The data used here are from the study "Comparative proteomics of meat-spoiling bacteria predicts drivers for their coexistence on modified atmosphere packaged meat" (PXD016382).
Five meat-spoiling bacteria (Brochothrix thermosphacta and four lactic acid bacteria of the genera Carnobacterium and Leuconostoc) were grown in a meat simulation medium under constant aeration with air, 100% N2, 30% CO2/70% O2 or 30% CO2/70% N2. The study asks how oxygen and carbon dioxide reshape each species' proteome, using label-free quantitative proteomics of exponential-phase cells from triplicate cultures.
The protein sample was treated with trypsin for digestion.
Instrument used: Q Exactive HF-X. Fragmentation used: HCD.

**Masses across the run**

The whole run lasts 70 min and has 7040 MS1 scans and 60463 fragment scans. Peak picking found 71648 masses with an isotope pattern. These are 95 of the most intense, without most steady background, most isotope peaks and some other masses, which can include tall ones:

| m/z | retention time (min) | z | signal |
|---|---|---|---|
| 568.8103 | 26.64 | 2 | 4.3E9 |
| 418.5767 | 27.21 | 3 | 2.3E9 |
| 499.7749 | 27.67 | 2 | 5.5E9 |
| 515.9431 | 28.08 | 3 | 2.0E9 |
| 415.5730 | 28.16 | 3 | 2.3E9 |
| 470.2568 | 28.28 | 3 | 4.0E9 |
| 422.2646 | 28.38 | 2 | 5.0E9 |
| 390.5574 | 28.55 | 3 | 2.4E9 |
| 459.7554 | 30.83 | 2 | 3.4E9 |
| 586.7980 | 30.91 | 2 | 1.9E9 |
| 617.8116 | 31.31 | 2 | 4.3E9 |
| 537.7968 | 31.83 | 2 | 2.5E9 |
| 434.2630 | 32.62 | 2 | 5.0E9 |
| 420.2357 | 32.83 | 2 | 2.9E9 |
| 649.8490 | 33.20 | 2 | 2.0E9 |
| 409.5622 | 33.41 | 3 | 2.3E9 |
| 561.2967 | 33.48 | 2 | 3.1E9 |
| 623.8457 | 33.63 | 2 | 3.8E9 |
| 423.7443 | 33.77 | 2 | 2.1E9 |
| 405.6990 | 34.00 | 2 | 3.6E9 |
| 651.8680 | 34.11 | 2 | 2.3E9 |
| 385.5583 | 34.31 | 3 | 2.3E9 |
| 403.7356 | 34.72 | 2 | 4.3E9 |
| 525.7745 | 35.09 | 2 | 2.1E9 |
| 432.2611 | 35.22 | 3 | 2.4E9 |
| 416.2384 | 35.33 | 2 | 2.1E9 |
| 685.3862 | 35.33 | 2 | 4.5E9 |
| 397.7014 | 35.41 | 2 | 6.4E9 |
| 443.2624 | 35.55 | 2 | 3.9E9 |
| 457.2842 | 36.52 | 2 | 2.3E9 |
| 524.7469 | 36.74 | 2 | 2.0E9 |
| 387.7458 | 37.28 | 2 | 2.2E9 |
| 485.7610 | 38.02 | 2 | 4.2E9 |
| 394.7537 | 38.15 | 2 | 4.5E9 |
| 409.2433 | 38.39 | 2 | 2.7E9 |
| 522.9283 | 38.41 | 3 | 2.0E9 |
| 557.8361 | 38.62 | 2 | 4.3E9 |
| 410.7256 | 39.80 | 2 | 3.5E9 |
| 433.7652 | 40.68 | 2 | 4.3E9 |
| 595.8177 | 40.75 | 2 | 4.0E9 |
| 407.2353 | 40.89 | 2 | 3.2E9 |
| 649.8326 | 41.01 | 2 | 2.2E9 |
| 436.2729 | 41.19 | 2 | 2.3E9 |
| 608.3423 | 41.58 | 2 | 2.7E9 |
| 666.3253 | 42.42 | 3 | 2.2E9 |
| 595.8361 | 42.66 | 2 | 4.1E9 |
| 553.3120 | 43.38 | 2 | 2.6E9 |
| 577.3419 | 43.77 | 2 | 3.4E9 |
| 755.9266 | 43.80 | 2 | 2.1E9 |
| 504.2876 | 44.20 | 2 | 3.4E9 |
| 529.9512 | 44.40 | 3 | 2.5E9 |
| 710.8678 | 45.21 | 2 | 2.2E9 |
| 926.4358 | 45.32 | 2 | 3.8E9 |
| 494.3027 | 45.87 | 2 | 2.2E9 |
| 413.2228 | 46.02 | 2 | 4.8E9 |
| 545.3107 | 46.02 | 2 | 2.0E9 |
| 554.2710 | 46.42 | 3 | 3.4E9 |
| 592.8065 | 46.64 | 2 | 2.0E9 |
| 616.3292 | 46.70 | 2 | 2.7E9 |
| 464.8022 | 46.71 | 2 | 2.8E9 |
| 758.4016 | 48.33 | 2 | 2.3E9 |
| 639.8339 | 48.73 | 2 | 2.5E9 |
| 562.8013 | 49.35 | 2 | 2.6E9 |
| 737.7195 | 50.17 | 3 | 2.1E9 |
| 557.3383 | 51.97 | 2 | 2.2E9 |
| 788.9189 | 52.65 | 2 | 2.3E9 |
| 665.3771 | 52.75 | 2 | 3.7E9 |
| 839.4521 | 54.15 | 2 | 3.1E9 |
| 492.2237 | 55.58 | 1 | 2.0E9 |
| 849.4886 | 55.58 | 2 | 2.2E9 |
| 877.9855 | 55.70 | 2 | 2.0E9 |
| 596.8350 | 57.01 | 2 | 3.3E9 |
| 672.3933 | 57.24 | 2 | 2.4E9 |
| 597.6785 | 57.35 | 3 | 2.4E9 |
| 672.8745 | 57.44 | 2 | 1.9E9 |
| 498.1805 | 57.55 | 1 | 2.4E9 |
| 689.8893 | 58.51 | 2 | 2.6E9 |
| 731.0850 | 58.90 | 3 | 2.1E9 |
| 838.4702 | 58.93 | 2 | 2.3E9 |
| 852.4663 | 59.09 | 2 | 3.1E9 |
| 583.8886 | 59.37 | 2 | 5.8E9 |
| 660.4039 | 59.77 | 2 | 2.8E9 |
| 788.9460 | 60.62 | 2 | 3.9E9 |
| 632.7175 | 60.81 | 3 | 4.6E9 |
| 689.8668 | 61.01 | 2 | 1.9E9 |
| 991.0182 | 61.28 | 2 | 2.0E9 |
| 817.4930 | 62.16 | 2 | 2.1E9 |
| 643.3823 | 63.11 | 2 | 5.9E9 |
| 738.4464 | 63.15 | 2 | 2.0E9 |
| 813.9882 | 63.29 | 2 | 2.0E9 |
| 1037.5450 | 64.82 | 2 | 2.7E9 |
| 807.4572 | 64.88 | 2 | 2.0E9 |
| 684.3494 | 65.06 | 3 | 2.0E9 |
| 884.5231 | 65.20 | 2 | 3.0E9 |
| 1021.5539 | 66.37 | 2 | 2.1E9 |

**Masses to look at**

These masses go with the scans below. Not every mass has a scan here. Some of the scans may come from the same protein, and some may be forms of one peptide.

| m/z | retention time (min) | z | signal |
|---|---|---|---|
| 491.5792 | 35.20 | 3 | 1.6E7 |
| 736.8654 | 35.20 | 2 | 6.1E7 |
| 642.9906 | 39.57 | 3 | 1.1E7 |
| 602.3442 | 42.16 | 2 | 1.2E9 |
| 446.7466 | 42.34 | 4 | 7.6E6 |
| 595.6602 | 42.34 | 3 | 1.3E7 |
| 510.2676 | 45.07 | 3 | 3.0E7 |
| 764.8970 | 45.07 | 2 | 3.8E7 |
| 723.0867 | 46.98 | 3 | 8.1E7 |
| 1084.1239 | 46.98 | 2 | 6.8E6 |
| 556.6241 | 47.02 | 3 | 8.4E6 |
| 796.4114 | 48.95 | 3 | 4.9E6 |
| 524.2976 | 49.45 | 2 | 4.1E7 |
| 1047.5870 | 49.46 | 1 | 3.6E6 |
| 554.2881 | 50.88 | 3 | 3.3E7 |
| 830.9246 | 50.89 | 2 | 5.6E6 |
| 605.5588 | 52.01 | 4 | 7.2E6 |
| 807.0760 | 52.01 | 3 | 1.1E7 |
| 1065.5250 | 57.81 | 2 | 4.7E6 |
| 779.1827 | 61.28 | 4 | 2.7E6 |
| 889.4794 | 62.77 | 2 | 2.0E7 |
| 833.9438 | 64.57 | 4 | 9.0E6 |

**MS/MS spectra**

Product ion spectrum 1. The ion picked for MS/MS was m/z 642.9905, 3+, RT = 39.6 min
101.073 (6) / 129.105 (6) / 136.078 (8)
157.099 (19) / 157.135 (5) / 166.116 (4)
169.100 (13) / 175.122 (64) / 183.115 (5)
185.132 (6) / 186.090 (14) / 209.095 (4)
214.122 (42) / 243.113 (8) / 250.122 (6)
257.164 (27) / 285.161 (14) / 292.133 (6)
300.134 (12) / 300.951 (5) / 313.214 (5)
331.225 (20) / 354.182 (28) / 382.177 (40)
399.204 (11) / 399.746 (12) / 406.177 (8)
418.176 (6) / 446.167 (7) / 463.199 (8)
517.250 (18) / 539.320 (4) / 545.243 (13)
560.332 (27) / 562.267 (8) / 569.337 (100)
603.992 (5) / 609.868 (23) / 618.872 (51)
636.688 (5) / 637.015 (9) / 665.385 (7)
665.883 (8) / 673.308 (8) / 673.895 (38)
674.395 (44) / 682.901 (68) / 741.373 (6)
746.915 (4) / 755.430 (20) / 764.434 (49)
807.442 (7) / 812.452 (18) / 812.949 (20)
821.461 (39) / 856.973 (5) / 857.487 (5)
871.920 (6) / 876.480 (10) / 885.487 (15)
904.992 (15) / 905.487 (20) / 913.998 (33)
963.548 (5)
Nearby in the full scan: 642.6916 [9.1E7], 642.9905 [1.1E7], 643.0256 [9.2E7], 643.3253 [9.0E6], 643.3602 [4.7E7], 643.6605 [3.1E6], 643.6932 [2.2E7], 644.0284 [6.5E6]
Likeliest peptide: LATC[+57.0215]LNQLYHESHQGR
How sure: possible
Protein: DUF1846 domain-containing protein (BTBSAS_50129, A0A1D2LNM7), if the peptide is right
Peak annotations: 175.122 = y1+ | 741.373 = y12++ | 871.920 = y14++ | 185.132 = b2+ | 157.135 = a2+ | 136.078 = immonium Y

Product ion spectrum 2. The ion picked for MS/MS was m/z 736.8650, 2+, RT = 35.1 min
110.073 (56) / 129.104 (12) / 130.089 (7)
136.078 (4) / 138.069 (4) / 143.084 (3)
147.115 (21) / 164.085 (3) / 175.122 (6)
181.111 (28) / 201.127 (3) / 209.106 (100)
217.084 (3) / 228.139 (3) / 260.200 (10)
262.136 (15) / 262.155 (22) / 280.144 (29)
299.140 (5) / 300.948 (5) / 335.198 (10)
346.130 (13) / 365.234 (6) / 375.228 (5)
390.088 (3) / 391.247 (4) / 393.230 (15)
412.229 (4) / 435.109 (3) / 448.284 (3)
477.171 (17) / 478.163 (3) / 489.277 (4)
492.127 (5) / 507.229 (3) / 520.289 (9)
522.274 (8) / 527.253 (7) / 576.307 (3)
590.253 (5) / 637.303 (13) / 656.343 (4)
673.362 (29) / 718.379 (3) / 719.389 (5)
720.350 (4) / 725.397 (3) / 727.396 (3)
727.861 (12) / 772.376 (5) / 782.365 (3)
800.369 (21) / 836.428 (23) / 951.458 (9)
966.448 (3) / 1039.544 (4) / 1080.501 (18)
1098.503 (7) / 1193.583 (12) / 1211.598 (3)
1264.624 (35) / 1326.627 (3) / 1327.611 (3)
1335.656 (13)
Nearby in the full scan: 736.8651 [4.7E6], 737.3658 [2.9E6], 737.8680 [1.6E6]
Likeliest peptide: HAAIEDYPSNIDK
How sure: confident
Protein: DUF1846 domain-containing protein (BTBSAS_50129, A0A1D2LNM7)
Peak annotations: 147.115 = y1+ | 375.228 = y3+ | 489.277 = y4+ | 576.307 = y5+ | 673.362 = y6+ | 836.428 = y7+ | 951.458 = y8+ | 1080.501 = y9+ | 1193.583 = y10+ | 1264.624 = y11+ | 1335.656 = y12+ | 209.106 = b2+ | 280.144 = b3+ | 393.230 = b4+ | 522.274 = b5+ | 637.303 = b6+ | 800.369 = b7+ | 1098.503 = b10+ | 1211.598 = b11+ | 1326.627 = b12+ | 129.104 = y1-H2O+ | 130.089 = y1-NH3+ | 262.136 = b3-H2O+ | 782.365 = b7-H2O+ | 966.448 = b9-H2O+ | 181.111 = a2+ | 365.234 = a4+ | 772.376 = a7+ | 727.861 = precursor-H2O++ | 143.084 = internal AA | 228.139 = internal NI | 299.140 = internal PSN | 527.253 = internal PSNID | 110.073 = immonium H | 136.078 = immonium Y

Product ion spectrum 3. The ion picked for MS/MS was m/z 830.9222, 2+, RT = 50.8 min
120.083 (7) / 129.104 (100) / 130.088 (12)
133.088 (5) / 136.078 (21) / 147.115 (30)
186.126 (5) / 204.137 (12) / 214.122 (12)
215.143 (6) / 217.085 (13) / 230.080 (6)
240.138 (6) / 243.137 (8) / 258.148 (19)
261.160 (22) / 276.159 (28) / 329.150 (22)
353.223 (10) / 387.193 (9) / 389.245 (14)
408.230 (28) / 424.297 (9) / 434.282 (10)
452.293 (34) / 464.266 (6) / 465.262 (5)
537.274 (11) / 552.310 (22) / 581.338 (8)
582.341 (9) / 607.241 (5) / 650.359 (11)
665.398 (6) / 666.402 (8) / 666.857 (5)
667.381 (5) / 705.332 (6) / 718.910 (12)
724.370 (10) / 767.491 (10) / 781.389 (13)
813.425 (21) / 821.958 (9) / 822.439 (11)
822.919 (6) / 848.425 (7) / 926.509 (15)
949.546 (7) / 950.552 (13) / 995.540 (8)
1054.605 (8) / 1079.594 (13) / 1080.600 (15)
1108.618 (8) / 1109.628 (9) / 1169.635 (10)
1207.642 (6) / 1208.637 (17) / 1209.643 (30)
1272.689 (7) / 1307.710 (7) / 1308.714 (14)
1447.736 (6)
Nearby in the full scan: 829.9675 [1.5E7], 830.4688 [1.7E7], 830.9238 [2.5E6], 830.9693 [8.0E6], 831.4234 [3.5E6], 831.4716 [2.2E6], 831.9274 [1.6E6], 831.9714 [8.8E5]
Likeliest peptide: VNDYDKLYLEFGGK
How sure: probable
Protein: DUF1846 domain-containing protein (BTBSAS_50129, A0A1D2LNM7)
Peak annotations: 147.115 = y1+ | 204.137 = y2+ | 261.160 = y3+ | 408.230 = y4+ | 537.274 = y5+ | 650.359 = y6+ | 813.425 = y7+ | 926.509 = y8+ | 1054.605 = y9+ | 1169.635 = y10+ | 666.857 = y11++ | 1447.736 = y12+ | 724.370 = y12++ | 781.389 = y13++ | 214.122 = b2+ | 329.150 = b3+ | 607.241 = b5+ | 848.425 = b7+ | 129.104 = y1-H2O+ | 130.088 = y1-NH3+ | 186.126 = a2+ | 120.083 = immonium F | 136.078 = immonium Y

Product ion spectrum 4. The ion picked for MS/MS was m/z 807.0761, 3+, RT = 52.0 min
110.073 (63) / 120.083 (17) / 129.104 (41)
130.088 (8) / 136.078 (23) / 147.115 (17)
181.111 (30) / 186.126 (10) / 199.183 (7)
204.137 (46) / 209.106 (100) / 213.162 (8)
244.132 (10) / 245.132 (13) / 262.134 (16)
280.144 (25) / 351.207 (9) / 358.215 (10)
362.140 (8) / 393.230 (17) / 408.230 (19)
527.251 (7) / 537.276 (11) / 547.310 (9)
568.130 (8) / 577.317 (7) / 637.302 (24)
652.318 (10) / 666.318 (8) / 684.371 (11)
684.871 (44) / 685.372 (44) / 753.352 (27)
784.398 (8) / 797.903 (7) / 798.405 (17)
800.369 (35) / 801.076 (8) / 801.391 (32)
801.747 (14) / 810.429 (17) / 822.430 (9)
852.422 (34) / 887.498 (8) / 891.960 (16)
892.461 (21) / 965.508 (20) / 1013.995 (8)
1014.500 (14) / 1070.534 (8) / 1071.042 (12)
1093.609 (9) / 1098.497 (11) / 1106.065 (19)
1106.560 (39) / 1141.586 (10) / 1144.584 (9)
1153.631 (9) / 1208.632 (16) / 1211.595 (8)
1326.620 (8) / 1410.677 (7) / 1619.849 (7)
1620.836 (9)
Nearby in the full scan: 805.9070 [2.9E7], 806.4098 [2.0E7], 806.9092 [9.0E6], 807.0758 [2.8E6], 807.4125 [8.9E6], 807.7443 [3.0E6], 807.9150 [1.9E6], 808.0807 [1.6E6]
Compared with scan 2, this peptide measures about 946.49 Da heavier. Recurring here: scan 2's b3+, b4+, b6+, b7+, b10+, b11+, b12+ and y1+. Shifted by that mass: scan 2's y6+ to 1619.849 (y15+ here).
Likeliest peptide: HAAIEDYPSNIDKIVSEEGFGK
How sure: confident
Protein: DUF1846 domain-containing protein (BTBSAS_50129, A0A1D2LNM7)
Peak annotations: 147.115 = y1+ | 204.137 = y2+ | 351.207 = y3+ | 408.230 = y4+ | 537.276 = y5+ | 666.318 = y6+ | 753.352 = y7+ | 852.422 = y8+ | 965.508 = y9+ | 1093.609 = y10+ | 547.310 = y10++ | 1208.632 = y11+ | 1619.849 = y15+ | 810.429 = y15++ | 891.960 = y16++ | 1013.995 = y18++ | 1070.534 = y19++ | 1106.065 = y20++ | 1141.586 = y21++ | 209.106 = b2+ | 280.144 = b3+ | 393.230 = b4+ | 637.302 = b6+ | 800.369 = b7+ | 1098.497 = b10+ | 1211.595 = b11+ | 1326.620 = b12+ | 784.398 = b14++ | 129.104 = y1-H2O+ | 130.088 = y1-NH3+ | 186.126 = y2-H2O+ | 262.134 = b3-H2O+ | 181.111 = a2+ | 801.076 = precursor-H2O+++ | 213.162 = internal IV | 244.132 = internal DK | 527.251 = internal PSNID | 110.073 = immonium H | 120.083 = immonium F | 136.078 = immonium Y | 892.461 = y16++ 13C | 1014.500 = y18++ 13C | 1071.042 = y19++ 13C | 1106.560 = y20++ 13C

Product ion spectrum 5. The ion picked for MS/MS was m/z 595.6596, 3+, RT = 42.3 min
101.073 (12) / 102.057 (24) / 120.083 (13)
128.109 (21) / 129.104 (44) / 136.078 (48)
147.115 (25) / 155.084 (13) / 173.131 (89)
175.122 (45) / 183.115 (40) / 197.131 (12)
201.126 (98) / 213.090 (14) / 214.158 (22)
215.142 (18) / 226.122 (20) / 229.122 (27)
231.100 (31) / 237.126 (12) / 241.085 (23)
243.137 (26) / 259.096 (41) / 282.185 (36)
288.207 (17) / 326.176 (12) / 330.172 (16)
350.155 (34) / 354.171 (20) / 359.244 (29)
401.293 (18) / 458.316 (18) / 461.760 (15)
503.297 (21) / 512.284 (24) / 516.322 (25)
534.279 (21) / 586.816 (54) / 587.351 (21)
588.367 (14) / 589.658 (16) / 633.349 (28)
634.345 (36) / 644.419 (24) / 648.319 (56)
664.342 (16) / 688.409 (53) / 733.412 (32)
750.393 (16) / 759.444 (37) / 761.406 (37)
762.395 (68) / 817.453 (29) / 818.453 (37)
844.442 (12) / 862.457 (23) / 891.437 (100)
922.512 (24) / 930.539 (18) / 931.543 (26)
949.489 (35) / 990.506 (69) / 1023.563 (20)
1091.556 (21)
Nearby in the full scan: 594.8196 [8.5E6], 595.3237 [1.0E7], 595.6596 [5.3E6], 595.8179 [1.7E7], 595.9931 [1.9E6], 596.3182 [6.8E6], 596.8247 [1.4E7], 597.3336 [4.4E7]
Likeliest peptide: VRGDYGITYDKDILR via the M+1 peak
How sure: confident
Protein: DUF1846 domain-containing protein (BTBSAS_50129, A0A1D2LNM7)
Peak annotations: 175.122 = y1+ | 288.207 = y2+ | 401.293 = y3+ | 516.322 = y4+ | 644.419 = y5+ | 759.444 = y6+ | 922.512 = y7+ | 461.760 = y7++ | 1023.563 = y8+ | 512.284 = y8++ | 648.319 = b6+ | 761.406 = b7+ | 862.457 = b8+ | 120.083 = b2-NH3++ | 844.442 = b8-H2O+ | 733.412 = a7+ | 136.078 = immonium Y

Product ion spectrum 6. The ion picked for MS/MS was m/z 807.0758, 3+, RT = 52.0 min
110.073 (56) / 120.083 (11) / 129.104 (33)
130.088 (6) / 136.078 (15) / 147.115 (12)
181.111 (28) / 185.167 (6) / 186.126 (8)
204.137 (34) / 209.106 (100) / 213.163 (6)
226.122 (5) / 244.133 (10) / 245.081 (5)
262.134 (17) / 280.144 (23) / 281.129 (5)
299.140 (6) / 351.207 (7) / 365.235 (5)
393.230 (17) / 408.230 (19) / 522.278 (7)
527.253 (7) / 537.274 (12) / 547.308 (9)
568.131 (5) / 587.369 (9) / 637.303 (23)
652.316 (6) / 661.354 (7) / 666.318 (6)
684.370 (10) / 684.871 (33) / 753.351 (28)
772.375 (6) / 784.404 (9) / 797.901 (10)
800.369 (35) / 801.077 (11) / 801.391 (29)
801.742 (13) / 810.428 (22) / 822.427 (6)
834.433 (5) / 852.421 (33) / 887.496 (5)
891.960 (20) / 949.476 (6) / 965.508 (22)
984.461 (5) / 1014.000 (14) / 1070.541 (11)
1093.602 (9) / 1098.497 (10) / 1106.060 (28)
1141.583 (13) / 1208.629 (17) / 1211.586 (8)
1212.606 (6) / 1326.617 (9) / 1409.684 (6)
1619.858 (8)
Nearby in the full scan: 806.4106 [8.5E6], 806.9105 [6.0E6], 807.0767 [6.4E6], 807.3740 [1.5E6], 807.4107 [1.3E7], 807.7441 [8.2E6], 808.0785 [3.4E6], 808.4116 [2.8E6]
Same precursor as scan 4 and at about the same time. Shared peaks include that scan's y11+, y15+, y15++, y16++, y18++, y19++, y20++ and y21++.
Likeliest peptide: HAAIEDYPSNIDKIVSEEGFGK
How sure: confident
Protein: DUF1846 domain-containing protein (BTBSAS_50129, A0A1D2LNM7)
Peak annotations: 147.115 = y1+ | 204.137 = y2+ | 351.207 = y3+ | 408.230 = y4+ | 537.274 = y5+ | 666.318 = y6+ | 753.351 = y7+ | 852.421 = y8+ | 965.508 = y9+ | 1093.602 = y10+ | 547.308 = y10++ | 1208.629 = y11+ | 1619.858 = y15+ | 810.428 = y15++ | 891.960 = y16++ | 949.476 = y17++ | 1014.000 = y18++ | 1070.541 = y19++ | 1106.060 = y20++ | 1141.583 = y21++ | 209.106 = b2+ | 280.144 = b3+ | 393.230 = b4+ | 522.278 = b5+ | 637.303 = b6+ | 800.369 = b7+ | 984.461 = b9+ | 1098.497 = b10+ | 1211.586 = b11+ | 1326.617 = b12+ | 784.404 = b14++ | 129.104 = y1-H2O+ | 130.088 = y1-NH3+ | 186.126 = y2-H2O+ | 262.134 = b3-H2O+ | 181.111 = a2+ | 365.235 = a4+ | 772.375 = a7+ | 801.077 = precursor-H2O+++ | 185.167 = internal IV-CO | 213.163 = internal IV | 244.133 = internal DK | 245.081 = internal ED | 281.129 = internal PSN-H2O | 299.140 = internal PSN | 527.253 = internal PSNID | 110.073 = immonium H | 120.083 = immonium F | 136.078 = immonium Y

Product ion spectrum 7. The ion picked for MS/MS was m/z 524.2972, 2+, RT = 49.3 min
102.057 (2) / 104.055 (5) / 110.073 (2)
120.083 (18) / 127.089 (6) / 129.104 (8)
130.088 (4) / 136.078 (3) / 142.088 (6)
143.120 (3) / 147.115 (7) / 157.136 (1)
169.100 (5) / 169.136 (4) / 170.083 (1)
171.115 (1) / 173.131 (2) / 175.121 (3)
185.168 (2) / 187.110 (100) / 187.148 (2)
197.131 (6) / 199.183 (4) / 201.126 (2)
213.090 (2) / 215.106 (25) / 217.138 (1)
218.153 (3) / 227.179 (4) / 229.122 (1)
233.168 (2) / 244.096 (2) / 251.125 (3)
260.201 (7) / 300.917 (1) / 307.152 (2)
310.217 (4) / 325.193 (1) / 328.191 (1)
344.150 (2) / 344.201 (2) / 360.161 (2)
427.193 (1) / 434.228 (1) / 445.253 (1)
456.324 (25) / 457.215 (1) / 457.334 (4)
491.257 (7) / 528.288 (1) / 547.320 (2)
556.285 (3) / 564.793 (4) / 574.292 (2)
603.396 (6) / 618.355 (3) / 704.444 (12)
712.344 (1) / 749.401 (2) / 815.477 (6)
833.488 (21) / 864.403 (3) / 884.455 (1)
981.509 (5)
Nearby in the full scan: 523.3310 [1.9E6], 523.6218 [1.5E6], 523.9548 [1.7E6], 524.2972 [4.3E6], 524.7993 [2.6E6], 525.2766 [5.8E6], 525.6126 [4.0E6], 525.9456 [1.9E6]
Likeliest peptide: DVETFPVIK
How sure: confident
Protein: DUF1846 domain-containing protein (BTBSAS_50129, A0A1D2LNM7)
Peak annotations: 147.115 = y1+ | 260.201 = y2+ | 456.324 = y4+ | 603.396 = y5+ | 704.444 = y6+ | 833.488 = y7+ | 215.106 = b2+ | 344.150 = b3+ | 129.104 = y1-H2O+ | 130.088 = y1-NH3+ | 815.477 = y7-H2O+ | 427.193 = b4-H2O+ | 187.110 = a2+ | 169.136 = internal PV-CO | 197.131 = internal PV | 201.126 = internal VE-CO | 229.122 = internal VE | 310.217 = internal PVI | 344.201 = internal FPV | 445.253 = internal TFPV | 102.057 = immonium E | 120.083 = immonium F

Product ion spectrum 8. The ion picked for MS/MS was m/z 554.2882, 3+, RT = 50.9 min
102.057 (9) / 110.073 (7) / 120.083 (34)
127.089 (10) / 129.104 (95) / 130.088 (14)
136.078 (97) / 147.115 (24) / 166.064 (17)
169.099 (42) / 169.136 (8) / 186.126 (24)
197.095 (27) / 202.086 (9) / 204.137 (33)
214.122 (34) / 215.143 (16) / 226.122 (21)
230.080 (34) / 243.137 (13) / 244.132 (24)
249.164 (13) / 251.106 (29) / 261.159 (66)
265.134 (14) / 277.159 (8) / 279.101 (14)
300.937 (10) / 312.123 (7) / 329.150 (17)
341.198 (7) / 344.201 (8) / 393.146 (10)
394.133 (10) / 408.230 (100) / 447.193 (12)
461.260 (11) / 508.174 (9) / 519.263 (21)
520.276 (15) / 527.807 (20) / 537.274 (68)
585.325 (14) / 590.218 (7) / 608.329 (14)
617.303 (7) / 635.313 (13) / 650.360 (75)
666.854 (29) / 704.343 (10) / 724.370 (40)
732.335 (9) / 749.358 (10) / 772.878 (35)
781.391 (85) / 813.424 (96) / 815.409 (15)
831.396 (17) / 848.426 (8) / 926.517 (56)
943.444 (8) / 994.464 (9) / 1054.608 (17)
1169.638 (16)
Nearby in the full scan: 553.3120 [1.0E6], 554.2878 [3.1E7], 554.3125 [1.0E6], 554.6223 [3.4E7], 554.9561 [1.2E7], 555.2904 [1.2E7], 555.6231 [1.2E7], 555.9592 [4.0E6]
The same neutral mass as scan 3, at another charge and at about the same time. Recurring here: scan 3's y6+, y7+, y8+, y9+, y10+, y11++, y12++ and y13++.
Likeliest peptide: VNDYDKLYLEFGGK
How sure: confident
Protein: DUF1846 domain-containing protein (BTBSAS_50129, A0A1D2LNM7)
Peak annotations: 147.115 = y1+ | 204.137 = y2+ | 261.159 = y3+ | 408.230 = y4+ | 537.274 = y5+ | 650.360 = y6+ | 813.424 = y7+ | 926.517 = y8+ | 1054.608 = y9+ | 527.807 = y9++ | 1169.638 = y10+ | 585.325 = y10++ | 666.854 = y11++ | 724.370 = y12++ | 781.391 = y13++ | 214.122 = b2+ | 329.150 = b3+ | 848.426 = b7+ | 129.104 = y1-H2O+ | 130.088 = y1-NH3+ | 244.132 = y3-NH3+ | 519.263 = y5-H2O+ | 772.878 = y13-NH3++ | 197.095 = b2-NH3+ | 312.123 = b3-NH3+ | 590.218 = b5-NH3+ | 831.396 = b7-NH3+ | 994.464 = b8-NH3+ | 749.358 = b13-NH3++ | 186.126 = a2+ | 202.086 = internal ND-CO | 215.143 = internal LE-CO | 230.080 = internal ND | 243.137 = internal LE | 249.164 = internal LY-CO | 251.106 = internal DY-CO | 277.159 = internal LY | 279.101 = internal DY | 393.146 = internal NDY | 394.133 = internal DYD | 508.174 = internal NDYD | 102.057 = immonium E | 120.083 = immonium F | 136.078 = immonium Y

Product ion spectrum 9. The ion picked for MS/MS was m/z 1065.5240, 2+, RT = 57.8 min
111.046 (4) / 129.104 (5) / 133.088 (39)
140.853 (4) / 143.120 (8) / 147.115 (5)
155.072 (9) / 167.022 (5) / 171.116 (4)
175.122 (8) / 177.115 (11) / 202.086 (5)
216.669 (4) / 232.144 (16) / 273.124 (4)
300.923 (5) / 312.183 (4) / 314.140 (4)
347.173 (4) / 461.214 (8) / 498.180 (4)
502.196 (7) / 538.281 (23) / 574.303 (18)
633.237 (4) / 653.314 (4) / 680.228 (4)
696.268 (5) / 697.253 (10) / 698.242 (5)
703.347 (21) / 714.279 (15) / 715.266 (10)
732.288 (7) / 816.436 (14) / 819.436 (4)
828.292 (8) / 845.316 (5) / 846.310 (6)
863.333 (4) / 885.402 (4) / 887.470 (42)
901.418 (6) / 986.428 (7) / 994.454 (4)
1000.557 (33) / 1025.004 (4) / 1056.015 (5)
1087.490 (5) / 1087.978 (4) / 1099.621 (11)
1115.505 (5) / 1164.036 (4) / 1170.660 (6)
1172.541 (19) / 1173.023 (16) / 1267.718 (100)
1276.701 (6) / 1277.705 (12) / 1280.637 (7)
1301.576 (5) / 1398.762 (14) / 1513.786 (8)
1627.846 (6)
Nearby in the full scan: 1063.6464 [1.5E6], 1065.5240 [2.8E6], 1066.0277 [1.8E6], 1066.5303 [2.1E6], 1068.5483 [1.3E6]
Likeliest peptide: ETTGNNDMPAVIALELNDGR
How sure: confident
Protein: DUF1846 domain-containing protein (BTBSAS_50129, A0A1D2LNM7)
Peak annotations: 175.122 = y1+ | 232.144 = y2+ | 347.173 = y3+ | 461.214 = y4+ | 574.303 = y5+ | 703.347 = y6+ | 816.436 = y7+ | 887.470 = y8+ | 1000.557 = y9+ | 1099.621 = y10+ | 1170.660 = y11+ | 1267.718 = y12+ | 1398.762 = y13+ | 1513.786 = y14+ | 1627.846 = y15+ | 732.288 = b7+ | 863.333 = b8+ | 314.140 = b3-H2O+ | 714.279 = b7-H2O+ | 715.266 = b7-NH3+ | 845.316 = b8-H2O+ | 846.310 = b8-NH3+ | 143.120 = internal AV-CO | 171.116 = internal AV | 273.124 = internal TGN

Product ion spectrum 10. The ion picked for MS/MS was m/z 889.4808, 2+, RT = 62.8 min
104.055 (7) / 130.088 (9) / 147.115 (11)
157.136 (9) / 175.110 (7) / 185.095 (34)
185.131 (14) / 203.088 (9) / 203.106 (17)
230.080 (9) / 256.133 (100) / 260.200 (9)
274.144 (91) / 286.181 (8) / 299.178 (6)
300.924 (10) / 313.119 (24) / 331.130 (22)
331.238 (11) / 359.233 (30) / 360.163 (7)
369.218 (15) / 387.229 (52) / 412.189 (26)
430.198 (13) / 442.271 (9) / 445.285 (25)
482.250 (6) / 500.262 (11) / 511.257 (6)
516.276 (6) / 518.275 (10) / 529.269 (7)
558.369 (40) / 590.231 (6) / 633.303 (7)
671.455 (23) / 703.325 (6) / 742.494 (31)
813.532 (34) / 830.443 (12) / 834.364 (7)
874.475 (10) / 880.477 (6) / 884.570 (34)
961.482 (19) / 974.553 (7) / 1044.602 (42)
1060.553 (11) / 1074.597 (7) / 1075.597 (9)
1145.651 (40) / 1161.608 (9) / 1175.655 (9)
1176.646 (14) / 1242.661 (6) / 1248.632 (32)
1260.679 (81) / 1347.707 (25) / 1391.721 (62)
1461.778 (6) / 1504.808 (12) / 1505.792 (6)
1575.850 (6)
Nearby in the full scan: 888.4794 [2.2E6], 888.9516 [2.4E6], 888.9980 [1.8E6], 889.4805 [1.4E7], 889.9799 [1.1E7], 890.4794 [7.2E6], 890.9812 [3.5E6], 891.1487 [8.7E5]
Likeliest peptide: TTALMDTC[+57.0215]AAAILNAIK
How sure: confident
Protein: DUF1846 domain-containing protein (BTBSAS_50129, A0A1D2LNM7)
Peak annotations: 147.115 = y1+ | 260.200 = y2+ | 331.238 = y3+ | 445.285 = y4+ | 558.369 = y5+ | 671.455 = y6+ | 742.494 = y7+ | 813.532 = y8+ | 884.570 = y9+ | 1044.602 = y10+ | 1145.651 = y11+ | 1260.679 = y12+ | 1391.721 = y13+ | 1504.808 = y14+ | 1575.850 = y15+ | 203.106 = b2+ | 274.144 = b3+ | 387.229 = b4+ | 518.275 = b5+ | 633.303 = b6+ | 130.088 = y1-NH3+ | 1242.661 = y12-H2O+ | 830.443 = y16-NH3++ | 185.095 = b2-H2O+ | 256.133 = b3-H2O+ | 369.218 = b4-H2O+ | 500.262 = b5-H2O+ | 175.110 = a2+ | 359.233 = a4+ | 880.477 = precursor-H2O++ | 157.136 = internal AL-CO | 185.131 = internal AL | 286.181 = internal TAL | 299.178 = internal LNA | 360.163 = internal LMD | 104.055 = immonium M

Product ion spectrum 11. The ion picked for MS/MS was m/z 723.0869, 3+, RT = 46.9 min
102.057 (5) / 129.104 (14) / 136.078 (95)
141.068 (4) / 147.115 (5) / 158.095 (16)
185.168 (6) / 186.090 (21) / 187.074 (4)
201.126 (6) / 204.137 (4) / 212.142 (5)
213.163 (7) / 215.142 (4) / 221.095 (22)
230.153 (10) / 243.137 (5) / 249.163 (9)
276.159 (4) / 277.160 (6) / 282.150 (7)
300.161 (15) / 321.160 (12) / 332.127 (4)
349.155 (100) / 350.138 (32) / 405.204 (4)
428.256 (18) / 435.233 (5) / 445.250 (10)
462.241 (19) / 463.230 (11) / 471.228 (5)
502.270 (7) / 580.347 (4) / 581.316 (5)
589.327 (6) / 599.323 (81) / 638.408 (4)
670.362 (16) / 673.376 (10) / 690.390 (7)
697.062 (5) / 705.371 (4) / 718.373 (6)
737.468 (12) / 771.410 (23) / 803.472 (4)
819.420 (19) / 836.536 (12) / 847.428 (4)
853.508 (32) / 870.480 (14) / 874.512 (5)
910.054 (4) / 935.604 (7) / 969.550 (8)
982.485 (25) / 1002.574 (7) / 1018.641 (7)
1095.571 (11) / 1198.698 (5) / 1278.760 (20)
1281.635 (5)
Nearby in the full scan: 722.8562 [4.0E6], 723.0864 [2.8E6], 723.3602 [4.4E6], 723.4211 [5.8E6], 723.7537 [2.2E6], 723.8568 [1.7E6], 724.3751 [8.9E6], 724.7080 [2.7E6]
Likeliest peptide: NAYIPTTKPIVVVTAPGPGSGK
How sure: confident
Protein: DUF1846 domain-containing protein (BTBSAS_50129, A0A1D2LNM7)
Peak annotations: 147.115 = y1+ | 204.137 = y2+ | 502.270 = y6+ | 599.323 = y7+ | 670.362 = y8+ | 771.410 = y9+ | 870.480 = y10+ | 969.550 = y11+ | 1278.760 = y14+ | 853.508 = y18++ | 910.054 = y19++ | 186.090 = b2+ | 349.155 = b3+ | 462.241 = b4+ | 445.250 = b8++ | 1198.698 = b11+ | 129.104 = y1-H2O+ | 581.316 = y7-H2O+ | 332.127 = b3-NH3+ | 158.095 = a2+ | 321.160 = a3+ | 185.168 = internal IV-CO | 201.126 = internal VT | 212.142 = internal TK-H2O | 213.163 = internal IV | 230.153 = internal TK | 249.163 = internal YI-CO | 277.160 = internal YI | 282.150 = internal PTT-H2O | 300.161 = internal PTT | 428.256 = internal PTTK | 136.078 = immonium Y

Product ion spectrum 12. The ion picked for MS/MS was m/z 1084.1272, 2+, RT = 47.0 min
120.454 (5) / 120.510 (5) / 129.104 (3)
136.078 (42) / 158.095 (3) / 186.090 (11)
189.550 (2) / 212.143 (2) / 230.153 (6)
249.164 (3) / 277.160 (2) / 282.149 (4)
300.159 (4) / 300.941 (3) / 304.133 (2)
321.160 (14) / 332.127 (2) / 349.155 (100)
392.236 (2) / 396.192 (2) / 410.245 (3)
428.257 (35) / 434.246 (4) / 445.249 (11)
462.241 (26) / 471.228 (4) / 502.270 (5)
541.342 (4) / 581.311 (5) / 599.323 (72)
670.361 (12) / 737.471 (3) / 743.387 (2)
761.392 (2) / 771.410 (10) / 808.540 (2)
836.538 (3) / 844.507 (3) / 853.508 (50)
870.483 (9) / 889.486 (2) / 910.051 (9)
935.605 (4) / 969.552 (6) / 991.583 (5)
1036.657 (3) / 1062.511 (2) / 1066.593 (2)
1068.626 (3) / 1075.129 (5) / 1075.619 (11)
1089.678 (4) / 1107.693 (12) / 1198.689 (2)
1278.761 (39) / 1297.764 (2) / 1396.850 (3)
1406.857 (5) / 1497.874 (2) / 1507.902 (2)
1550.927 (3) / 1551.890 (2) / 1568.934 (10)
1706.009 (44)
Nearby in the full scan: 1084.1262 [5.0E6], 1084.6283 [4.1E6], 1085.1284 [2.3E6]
The same neutral mass as scan 11, at another charge and at about the same time. The peaks in common include scan 11's y7+, y8+, y9+, y10+, y11+, y14+, y18++ and y19++.
Likeliest peptide: NAYIPTTKPIVVVTAPGPGSGK
How sure: confident
Protein: DUF1846 domain-containing protein (BTBSAS_50129, A0A1D2LNM7)
Peak annotations: 445.249 = y5+ | 502.270 = y6+ | 599.323 = y7+ | 670.361 = y8+ | 771.410 = y9+ | 870.483 = y10+ | 969.552 = y11+ | 1068.626 = y12+ | 1278.761 = y14+ | 1406.857 = y15+ | 1507.902 = y16+ | 1706.009 = y18+ | 853.508 = y18++ | 910.051 = y19++ | 991.583 = y20++ | 186.090 = b2+ | 349.155 = b3+ | 462.241 = b4+ | 761.392 = b7+ | 889.486 = b8+ | 1198.689 = b11+ | 1297.764 = b12+ | 1396.850 = b13+ | 1568.934 = b15+ | 129.104 = y1-H2O+ | 581.311 = y7-H2O+ | 844.507 = y18-H2O++ | 332.127 = b3-NH3+ | 743.387 = b7-H2O+ | 1550.927 = b15-H2O+ | 1551.890 = b15-NH3+ | 158.095 = a2+ | 321.160 = a3+ | 434.246 = a4+ | 1075.129 = precursor-H2O++ | 1075.619 = precursor-NH3++ | 212.143 = internal TK-H2O | 230.153 = internal TK | 249.164 = internal YI-CO | 277.160 = internal YI | 282.149 = internal PTT-H2O | 300.159 = internal PTT | 396.192 = internal PGPGS | 428.257 = internal PTTK | 136.078 = immonium Y

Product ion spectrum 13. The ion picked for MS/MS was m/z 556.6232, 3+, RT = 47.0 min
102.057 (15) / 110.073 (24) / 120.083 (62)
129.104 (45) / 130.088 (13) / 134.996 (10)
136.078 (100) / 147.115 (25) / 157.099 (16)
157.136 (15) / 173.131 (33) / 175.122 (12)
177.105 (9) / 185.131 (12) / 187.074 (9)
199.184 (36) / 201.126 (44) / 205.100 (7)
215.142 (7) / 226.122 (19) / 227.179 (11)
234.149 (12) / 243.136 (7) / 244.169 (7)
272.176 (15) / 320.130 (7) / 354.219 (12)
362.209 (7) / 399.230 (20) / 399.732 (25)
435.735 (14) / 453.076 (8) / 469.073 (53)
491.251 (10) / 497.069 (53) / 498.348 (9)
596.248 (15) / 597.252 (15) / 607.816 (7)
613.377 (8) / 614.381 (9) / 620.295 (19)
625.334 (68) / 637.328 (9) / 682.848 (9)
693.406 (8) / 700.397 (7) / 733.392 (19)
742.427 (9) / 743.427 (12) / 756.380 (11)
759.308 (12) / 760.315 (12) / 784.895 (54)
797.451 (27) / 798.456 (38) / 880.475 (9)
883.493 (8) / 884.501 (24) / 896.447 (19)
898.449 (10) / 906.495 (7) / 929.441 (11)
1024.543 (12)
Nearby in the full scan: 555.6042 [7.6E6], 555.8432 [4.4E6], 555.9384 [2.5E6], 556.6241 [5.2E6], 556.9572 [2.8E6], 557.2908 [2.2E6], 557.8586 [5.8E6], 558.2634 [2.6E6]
Likeliest peptide: VGFDPQKYIEEQSK
How sure: confident
Protein: DUF1846 domain-containing protein (BTBSAS_50129, A0A1D2LNM7)
Peak annotations: 147.115 = y1+ | 234.149 = y2+ | 362.209 = y3+ | 491.251 = y4+ | 620.295 = y5+ | 896.447 = y7+ | 1024.543 = y8+ | 625.334 = y10++ | 682.848 = y11++ | 756.380 = y12++ | 784.895 = y13++ | 157.099 = b2+ | 130.088 = y1-NH3+ | 129.104 = a2+ | 320.130 = internal GFD | 354.219 = internal PQK | 102.057 = immonium E | 120.083 = immonium F | 136.078 = immonium Y

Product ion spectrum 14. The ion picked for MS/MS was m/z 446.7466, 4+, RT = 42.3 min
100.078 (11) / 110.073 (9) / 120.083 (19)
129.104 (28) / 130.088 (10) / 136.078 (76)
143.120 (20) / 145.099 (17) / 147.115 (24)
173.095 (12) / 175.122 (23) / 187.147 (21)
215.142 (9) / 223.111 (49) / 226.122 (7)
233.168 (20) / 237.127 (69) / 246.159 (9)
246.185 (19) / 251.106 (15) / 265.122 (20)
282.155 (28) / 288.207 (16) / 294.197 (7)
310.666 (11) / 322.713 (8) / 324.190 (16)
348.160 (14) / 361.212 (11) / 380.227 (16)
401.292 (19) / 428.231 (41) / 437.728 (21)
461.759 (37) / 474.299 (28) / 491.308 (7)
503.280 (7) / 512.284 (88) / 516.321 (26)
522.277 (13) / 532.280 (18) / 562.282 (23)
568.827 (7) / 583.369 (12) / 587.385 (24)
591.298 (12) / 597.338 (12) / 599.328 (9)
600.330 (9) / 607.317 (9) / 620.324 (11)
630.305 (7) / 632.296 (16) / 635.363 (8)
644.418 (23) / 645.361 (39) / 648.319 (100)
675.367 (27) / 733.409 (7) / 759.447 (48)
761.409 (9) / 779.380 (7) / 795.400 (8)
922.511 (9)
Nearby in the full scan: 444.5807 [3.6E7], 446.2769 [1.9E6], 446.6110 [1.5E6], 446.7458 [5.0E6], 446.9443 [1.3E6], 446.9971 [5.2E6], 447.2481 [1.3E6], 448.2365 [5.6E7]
Likeliest peptide: VRGDYGITYDKDILR
How sure: confident
Protein: DUF1846 domain-containing protein (BTBSAS_50129, A0A1D2LNM7)
Peak annotations: 175.122 = y1+ | 288.207 = y2+ | 401.292 = y3+ | 516.321 = y4+ | 644.418 = y5+ | 322.713 = y5++ | 759.447 = y6+ | 380.227 = y6++ | 922.511 = y7+ | 461.759 = y7++ | 512.284 = y8++ | 568.827 = y9++ | 597.338 = y10++ | 428.231 = b4+ | 591.298 = b5+ | 648.319 = b6+ | 761.409 = b7+ | 503.280 = y8-H2O++ | 120.083 = b2-NH3++ | 630.305 = b6-H2O+ | 620.324 = a6+ | 733.409 = a7+ | 187.147 = internal IT-CO | 215.142 = internal IT | 237.127 = internal TY-CO | 265.122 = internal TY | 136.078 = immonium Y

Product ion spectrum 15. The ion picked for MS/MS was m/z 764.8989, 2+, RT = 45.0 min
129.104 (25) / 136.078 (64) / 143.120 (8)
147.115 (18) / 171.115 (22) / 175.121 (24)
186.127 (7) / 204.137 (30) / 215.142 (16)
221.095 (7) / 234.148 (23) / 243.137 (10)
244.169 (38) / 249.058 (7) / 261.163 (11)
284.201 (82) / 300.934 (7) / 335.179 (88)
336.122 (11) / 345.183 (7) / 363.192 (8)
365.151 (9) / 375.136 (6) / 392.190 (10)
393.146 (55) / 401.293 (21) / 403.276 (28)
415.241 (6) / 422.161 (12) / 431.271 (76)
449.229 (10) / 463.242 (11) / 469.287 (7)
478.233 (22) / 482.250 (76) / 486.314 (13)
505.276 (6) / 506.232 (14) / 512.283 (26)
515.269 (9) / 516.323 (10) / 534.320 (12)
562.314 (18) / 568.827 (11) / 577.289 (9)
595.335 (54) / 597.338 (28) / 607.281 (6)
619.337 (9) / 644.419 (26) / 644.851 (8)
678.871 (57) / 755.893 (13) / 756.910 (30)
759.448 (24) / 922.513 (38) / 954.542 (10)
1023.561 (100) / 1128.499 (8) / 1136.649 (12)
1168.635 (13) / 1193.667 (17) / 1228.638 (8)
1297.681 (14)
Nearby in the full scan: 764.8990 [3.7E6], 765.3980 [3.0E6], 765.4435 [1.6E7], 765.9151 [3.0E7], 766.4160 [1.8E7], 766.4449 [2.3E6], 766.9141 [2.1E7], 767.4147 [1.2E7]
Relative to scan 14, the neutral mass is about 255.17 Da lighter. The peaks in common include that scan's y3+, y4+, y5+, y6+, y7+, y8++, y9++ and y10++. Moved by the same mass: that scan's b5+ to 336.122 (b3+ here), b6+ to 393.146 (b4+ here), b7+ to 506.232 (b5+ here).
Likeliest peptide: GDYGITYDKDILR
How sure: confident
Protein: DUF1846 domain-containing protein (BTBSAS_50129, A0A1D2LNM7)
Peak annotations: 175.121 = y1+ | 401.293 = y3+ | 516.323 = y4+ | 644.419 = y5+ | 759.448 = y6+ | 922.513 = y7+ | 1023.561 = y8+ | 512.283 = y8++ | 1136.649 = y9+ | 568.827 = y9++ | 1193.667 = y10+ | 597.338 = y10++ | 678.871 = y11++ | 336.122 = b3+ | 393.146 = b4+ | 506.232 = b5+ | 607.281 = b6+ | 1128.499 = b10+ | 375.136 = b4-H2O+ | 365.151 = a4+ | 478.233 = a5+ | 755.893 = precursor-H2O++ | 136.078 = immonium Y

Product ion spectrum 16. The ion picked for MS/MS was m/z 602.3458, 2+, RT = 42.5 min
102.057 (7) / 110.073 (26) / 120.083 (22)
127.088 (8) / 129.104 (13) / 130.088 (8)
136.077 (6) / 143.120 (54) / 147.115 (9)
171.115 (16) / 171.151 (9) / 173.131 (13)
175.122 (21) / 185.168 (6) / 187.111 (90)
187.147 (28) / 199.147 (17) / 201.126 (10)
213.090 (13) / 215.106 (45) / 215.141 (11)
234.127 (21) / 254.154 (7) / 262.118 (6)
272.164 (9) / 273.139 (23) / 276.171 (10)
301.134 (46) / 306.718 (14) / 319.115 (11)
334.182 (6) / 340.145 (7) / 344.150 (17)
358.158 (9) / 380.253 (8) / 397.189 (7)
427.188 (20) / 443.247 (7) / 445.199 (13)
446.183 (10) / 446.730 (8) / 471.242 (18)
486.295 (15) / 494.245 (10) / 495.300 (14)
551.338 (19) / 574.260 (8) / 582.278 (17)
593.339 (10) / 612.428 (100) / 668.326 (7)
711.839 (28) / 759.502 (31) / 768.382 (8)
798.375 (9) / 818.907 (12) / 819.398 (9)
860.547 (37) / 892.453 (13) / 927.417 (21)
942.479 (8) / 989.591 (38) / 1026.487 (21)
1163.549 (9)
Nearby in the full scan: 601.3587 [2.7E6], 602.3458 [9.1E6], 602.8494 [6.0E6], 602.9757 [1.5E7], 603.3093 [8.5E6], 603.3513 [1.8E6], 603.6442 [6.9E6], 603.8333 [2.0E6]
Against scan 7, this peptide measures about 156.10 Da heavier. The peaks in common include that scan's b2+ and b3+. Moved by the same mass: that scan's y4+ to 612.428 (y5+ here), y5+ to 759.502 (y6+ here), y6+ to 860.547 (y7+ here), y7+ to 989.591 (y8+ here).
Likeliest peptide: DVETFPVIKR
How sure: probable
Protein: DUF1846 domain-containing protein (BTBSAS_50129, A0A1D2LNM7)
Peak annotations: 175.122 = y1+ | 612.428 = y5+ | 306.718 = y5++ | 759.502 = y6+ | 380.253 = y6++ | 860.547 = y7+ | 989.591 = y8+ | 495.300 = y8++ | 215.106 = b2+ | 344.150 = b3+ | 445.199 = b4+ | 486.295 = y8-H2O++ | 427.188 = b4-H2O+ | 574.260 = b5-H2O+ | 187.111 = a2+ | 593.339 = precursor-H2O++ | 102.057 = immonium E | 120.083 = immonium F
Probably co-isolated: GITISTAHVEYETETR (3+), giving 171.115 = b2+ | 272.164 = b3+ | 276.171 = y2+ | 798.375 = y6+ | 927.417 = y7+ | 1026.487 = y8+ | 1163.549 = y9+

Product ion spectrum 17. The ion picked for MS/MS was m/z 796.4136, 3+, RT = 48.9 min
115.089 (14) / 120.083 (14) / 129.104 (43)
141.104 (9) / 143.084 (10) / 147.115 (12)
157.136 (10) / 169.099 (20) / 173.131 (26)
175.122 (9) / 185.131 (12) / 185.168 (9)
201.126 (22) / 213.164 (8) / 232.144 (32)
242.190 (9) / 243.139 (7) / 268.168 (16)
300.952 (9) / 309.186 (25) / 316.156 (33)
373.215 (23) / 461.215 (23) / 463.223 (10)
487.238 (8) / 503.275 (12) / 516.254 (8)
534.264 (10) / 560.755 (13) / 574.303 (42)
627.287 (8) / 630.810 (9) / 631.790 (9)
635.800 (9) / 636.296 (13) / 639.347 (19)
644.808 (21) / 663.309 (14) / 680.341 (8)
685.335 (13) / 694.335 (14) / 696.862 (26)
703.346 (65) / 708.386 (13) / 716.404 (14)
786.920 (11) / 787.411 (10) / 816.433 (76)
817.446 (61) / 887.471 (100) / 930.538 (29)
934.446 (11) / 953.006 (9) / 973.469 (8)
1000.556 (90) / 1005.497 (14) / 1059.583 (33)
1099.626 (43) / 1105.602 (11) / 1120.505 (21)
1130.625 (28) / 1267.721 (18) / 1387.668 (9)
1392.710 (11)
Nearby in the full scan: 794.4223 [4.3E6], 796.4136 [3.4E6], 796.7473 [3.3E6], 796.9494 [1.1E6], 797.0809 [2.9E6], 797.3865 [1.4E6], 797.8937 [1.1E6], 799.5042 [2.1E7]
Compared with scan 9, this peptide measures about 257.19 Da heavier. Shared peaks include scan 9's y4+, y5+, y6+, y7+, y8+, y9+, y10+ and y12+. Moved by the same mass: scan 9's b8+ to 1120.505 (b10+ here).
Likeliest peptide: LKETTGNNDM[+15.9949]PAVIALELNDGR
How sure: confident
Protein: DUF1846 domain-containing protein (BTBSAS_50129, A0A1D2LNM7)
Peak annotations: 175.122 = y1+ | 232.144 = y2+ | 461.215 = y4+ | 574.303 = y5+ | 703.346 = y6+ | 816.433 = y7+ | 887.471 = y8+ | 1000.556 = y9+ | 1099.626 = y10+ | 1267.721 = y12+ | 242.190 = b2+ | 973.469 = b9+ | 487.238 = b9++ | 1120.505 = b10+ | 560.755 = b10++ | 644.808 = b12++ | 1387.668 = b13+ | 694.335 = b13++ | 685.335 = y6-H2O+ | 635.800 = b12-H2O++ | 636.296 = b12-NH3++ | 141.104 = internal PA-CO | 157.136 = internal IA-CO | 169.099 = internal PA | 185.131 = internal IA | 185.168 = internal VI-CO | 213.164 = internal VI | 243.139 = internal LE | 268.168 = internal PAV

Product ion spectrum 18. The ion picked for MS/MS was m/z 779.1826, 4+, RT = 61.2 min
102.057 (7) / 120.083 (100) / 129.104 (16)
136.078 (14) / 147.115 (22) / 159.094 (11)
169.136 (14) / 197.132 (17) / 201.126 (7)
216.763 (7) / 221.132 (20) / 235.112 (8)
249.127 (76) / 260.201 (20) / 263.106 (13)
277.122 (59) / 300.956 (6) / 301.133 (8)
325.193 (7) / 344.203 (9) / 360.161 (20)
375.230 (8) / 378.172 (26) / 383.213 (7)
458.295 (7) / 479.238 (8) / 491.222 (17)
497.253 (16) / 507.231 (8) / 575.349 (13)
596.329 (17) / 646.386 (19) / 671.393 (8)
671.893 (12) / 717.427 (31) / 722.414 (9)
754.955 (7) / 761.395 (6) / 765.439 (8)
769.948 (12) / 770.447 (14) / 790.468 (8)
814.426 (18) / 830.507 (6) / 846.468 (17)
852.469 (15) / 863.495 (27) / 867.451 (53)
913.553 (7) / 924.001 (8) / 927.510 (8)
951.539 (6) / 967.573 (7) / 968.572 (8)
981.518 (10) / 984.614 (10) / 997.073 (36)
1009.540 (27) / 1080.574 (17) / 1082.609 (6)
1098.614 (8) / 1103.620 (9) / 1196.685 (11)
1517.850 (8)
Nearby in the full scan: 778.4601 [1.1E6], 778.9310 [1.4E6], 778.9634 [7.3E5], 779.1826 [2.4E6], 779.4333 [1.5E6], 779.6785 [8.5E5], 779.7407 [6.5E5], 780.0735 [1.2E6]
Likeliest peptide: FETFPVWNVPLKHPLNIAYEAATVDLK via the M+1 peak
How sure: confident
Protein: DUF1846 domain-containing protein (BTBSAS_50129, A0A1D2LNM7)
Peak annotations: 147.115 = y1+ | 260.201 = y2+ | 375.230 = y3+ | 575.349 = y5+ | 646.386 = y6+ | 717.427 = y7+ | 846.468 = y8+ | 1009.540 = y9+ | 1080.574 = y10+ | 1517.850 = y14+ | 997.073 = y18++ | 1103.620 = y20++ | 1196.685 = y21++ | 863.495 = y23+++ | 277.122 = b2+ | 378.172 = b3+ | 129.104 = y1-H2O+ | 360.161 = b3-H2O+ | 507.231 = b4-H2O+ | 249.127 = a2+ | 169.136 = internal PV-CO | 197.132 = internal PV | 201.126 = internal TV | 235.112 = internal AY | 301.133 = internal WN | 325.193 = internal PLN | 344.203 = internal FPV | 383.213 = internal PVW | 596.329 = internal PVWNV | 102.057 = immonium E | 120.083 = immonium F | 136.078 = immonium Y | 159.094 = immonium W

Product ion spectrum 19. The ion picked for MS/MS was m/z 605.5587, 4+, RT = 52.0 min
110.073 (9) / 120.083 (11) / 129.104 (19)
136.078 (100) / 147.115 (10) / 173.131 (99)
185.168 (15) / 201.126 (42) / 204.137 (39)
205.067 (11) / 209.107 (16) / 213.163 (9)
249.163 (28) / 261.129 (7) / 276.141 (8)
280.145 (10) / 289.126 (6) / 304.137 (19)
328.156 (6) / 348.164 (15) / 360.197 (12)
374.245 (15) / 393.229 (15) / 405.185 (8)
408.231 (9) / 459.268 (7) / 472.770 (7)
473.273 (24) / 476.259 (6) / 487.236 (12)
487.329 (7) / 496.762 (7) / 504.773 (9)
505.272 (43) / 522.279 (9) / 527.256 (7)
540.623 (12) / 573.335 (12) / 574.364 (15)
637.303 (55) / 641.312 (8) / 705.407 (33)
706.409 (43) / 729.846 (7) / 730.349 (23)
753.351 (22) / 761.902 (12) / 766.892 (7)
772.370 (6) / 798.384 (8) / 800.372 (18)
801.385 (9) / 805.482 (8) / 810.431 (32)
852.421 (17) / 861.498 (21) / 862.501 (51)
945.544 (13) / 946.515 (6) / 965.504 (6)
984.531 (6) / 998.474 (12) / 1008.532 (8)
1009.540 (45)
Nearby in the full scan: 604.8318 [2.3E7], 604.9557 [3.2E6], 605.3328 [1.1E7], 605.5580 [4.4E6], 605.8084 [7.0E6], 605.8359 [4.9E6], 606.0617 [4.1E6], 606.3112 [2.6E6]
Same neutral mass as scan 6, in a different charge state and at about the same time. Shared peaks include that scan's b7+, y1+, y2+, y4+, y7+, y8+, y9+ and y15++.
Likeliest peptide: HAAIEDYPSNIDKIVSEEGFGK
How sure: confident
Protein: DUF1846 domain-containing protein (BTBSAS_50129, A0A1D2LNM7)
Peak annotations: 147.115 = y1+ | 204.137 = y2+ | 408.231 = y4+ | 753.351 = y7+ | 852.421 = y8+ | 965.504 = y9+ | 761.902 = y14++ | 810.431 = y15++ | 540.623 = y15+++ | 209.107 = b2+ | 280.145 = b3+ | 393.229 = b4+ | 522.279 = b5+ | 637.303 = b6+ | 800.372 = b7+ | 129.104 = y1-H2O+ | 772.370 = a7+ | 527.256 = internal PSNID | 110.073 = immonium H | 120.083 = immonium F | 136.078 = immonium Y
Probably co-isolated: SIM[+15.9949]GVMSLGIGK (2+), giving 201.126 = b2+ | 348.164 = b3+ | 374.245 = y4+ | 405.185 = b4+ | 487.329 = y5+ | 574.364 = y6+ | 705.407 = y7+ | 861.498 = y9+ | 1008.532 = y10+

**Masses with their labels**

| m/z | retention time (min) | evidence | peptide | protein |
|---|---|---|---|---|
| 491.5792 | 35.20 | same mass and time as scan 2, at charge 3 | HAAIEDYPSNIDK | DUF1846 domain-containing protein (A0A1D2LNM7) |
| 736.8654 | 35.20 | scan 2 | HAAIEDYPSNIDK | DUF1846 domain-containing protein (A0A1D2LNM7) |
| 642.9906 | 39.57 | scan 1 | LATC[+57.0215]LNQLYHESHQGR (uncertain) | DUF1846 domain-containing protein (A0A1D2LNM7), if the peptide is right |
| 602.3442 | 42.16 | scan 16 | DVETFPVIKR | DUF1846 domain-containing protein (A0A1D2LNM7) |
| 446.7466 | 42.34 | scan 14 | VRGDYGITYDKDILR | DUF1846 domain-containing protein (A0A1D2LNM7) |
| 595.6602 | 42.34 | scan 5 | VRGDYGITYDKDILR via the M+1 peak | DUF1846 domain-containing protein (A0A1D2LNM7) |
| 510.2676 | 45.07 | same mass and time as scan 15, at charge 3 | GDYGITYDKDILR | DUF1846 domain-containing protein (A0A1D2LNM7) |
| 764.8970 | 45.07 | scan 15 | GDYGITYDKDILR | DUF1846 domain-containing protein (A0A1D2LNM7) |
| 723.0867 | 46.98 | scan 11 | NAYIPTTKPIVVVTAPGPGSGK | DUF1846 domain-containing protein (A0A1D2LNM7) |
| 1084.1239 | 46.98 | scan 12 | NAYIPTTKPIVVVTAPGPGSGK | DUF1846 domain-containing protein (A0A1D2LNM7) |
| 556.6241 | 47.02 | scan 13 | VGFDPQKYIEEQSK | DUF1846 domain-containing protein (A0A1D2LNM7) |
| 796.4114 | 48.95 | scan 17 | LKETTGNNDM[+15.9949]PAVIALELNDGR | DUF1846 domain-containing protein (A0A1D2LNM7) |
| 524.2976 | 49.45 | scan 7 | DVETFPVIK | DUF1846 domain-containing protein (A0A1D2LNM7) |
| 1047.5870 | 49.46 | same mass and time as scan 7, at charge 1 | DVETFPVIK | DUF1846 domain-containing protein (A0A1D2LNM7) |
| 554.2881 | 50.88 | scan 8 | VNDYDKLYLEFGGK | DUF1846 domain-containing protein (A0A1D2LNM7) |
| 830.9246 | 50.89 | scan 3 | VNDYDKLYLEFGGK | DUF1846 domain-containing protein (A0A1D2LNM7) |
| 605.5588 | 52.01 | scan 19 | HAAIEDYPSNIDKIVSEEGFGK | DUF1846 domain-containing protein (A0A1D2LNM7) |
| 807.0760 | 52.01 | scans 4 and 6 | HAAIEDYPSNIDKIVSEEGFGK | DUF1846 domain-containing protein (A0A1D2LNM7) |
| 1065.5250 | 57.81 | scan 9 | ETTGNNDMPAVIALELNDGR | DUF1846 domain-containing protein (A0A1D2LNM7) |
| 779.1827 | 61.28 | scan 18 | FETFPVWNVPLKHPLNIAYEAATVDLK via the M+1 peak | DUF1846 domain-containing protein (A0A1D2LNM7) |
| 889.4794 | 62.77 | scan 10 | TTALMDTC[+57.0215]AAAILNAIK | DUF1846 domain-containing protein (A0A1D2LNM7) |
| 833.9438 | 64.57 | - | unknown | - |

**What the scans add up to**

- Scans 2, 3, 4, 5, 6, 7, 8, 9, 10, 11, 12, 13, 14, 15, 16, 17, 18 and 19: 13 peptides of DUF1846 domain-containing protein (BTBSAS_50129, A0A1D2LNM7). These scans cover residues 4-17, 23-36, 82-96, 139-182, 205-231, 254-263, 355-376 and 382-398 of its 502 residues. Scan 1 may belong here too.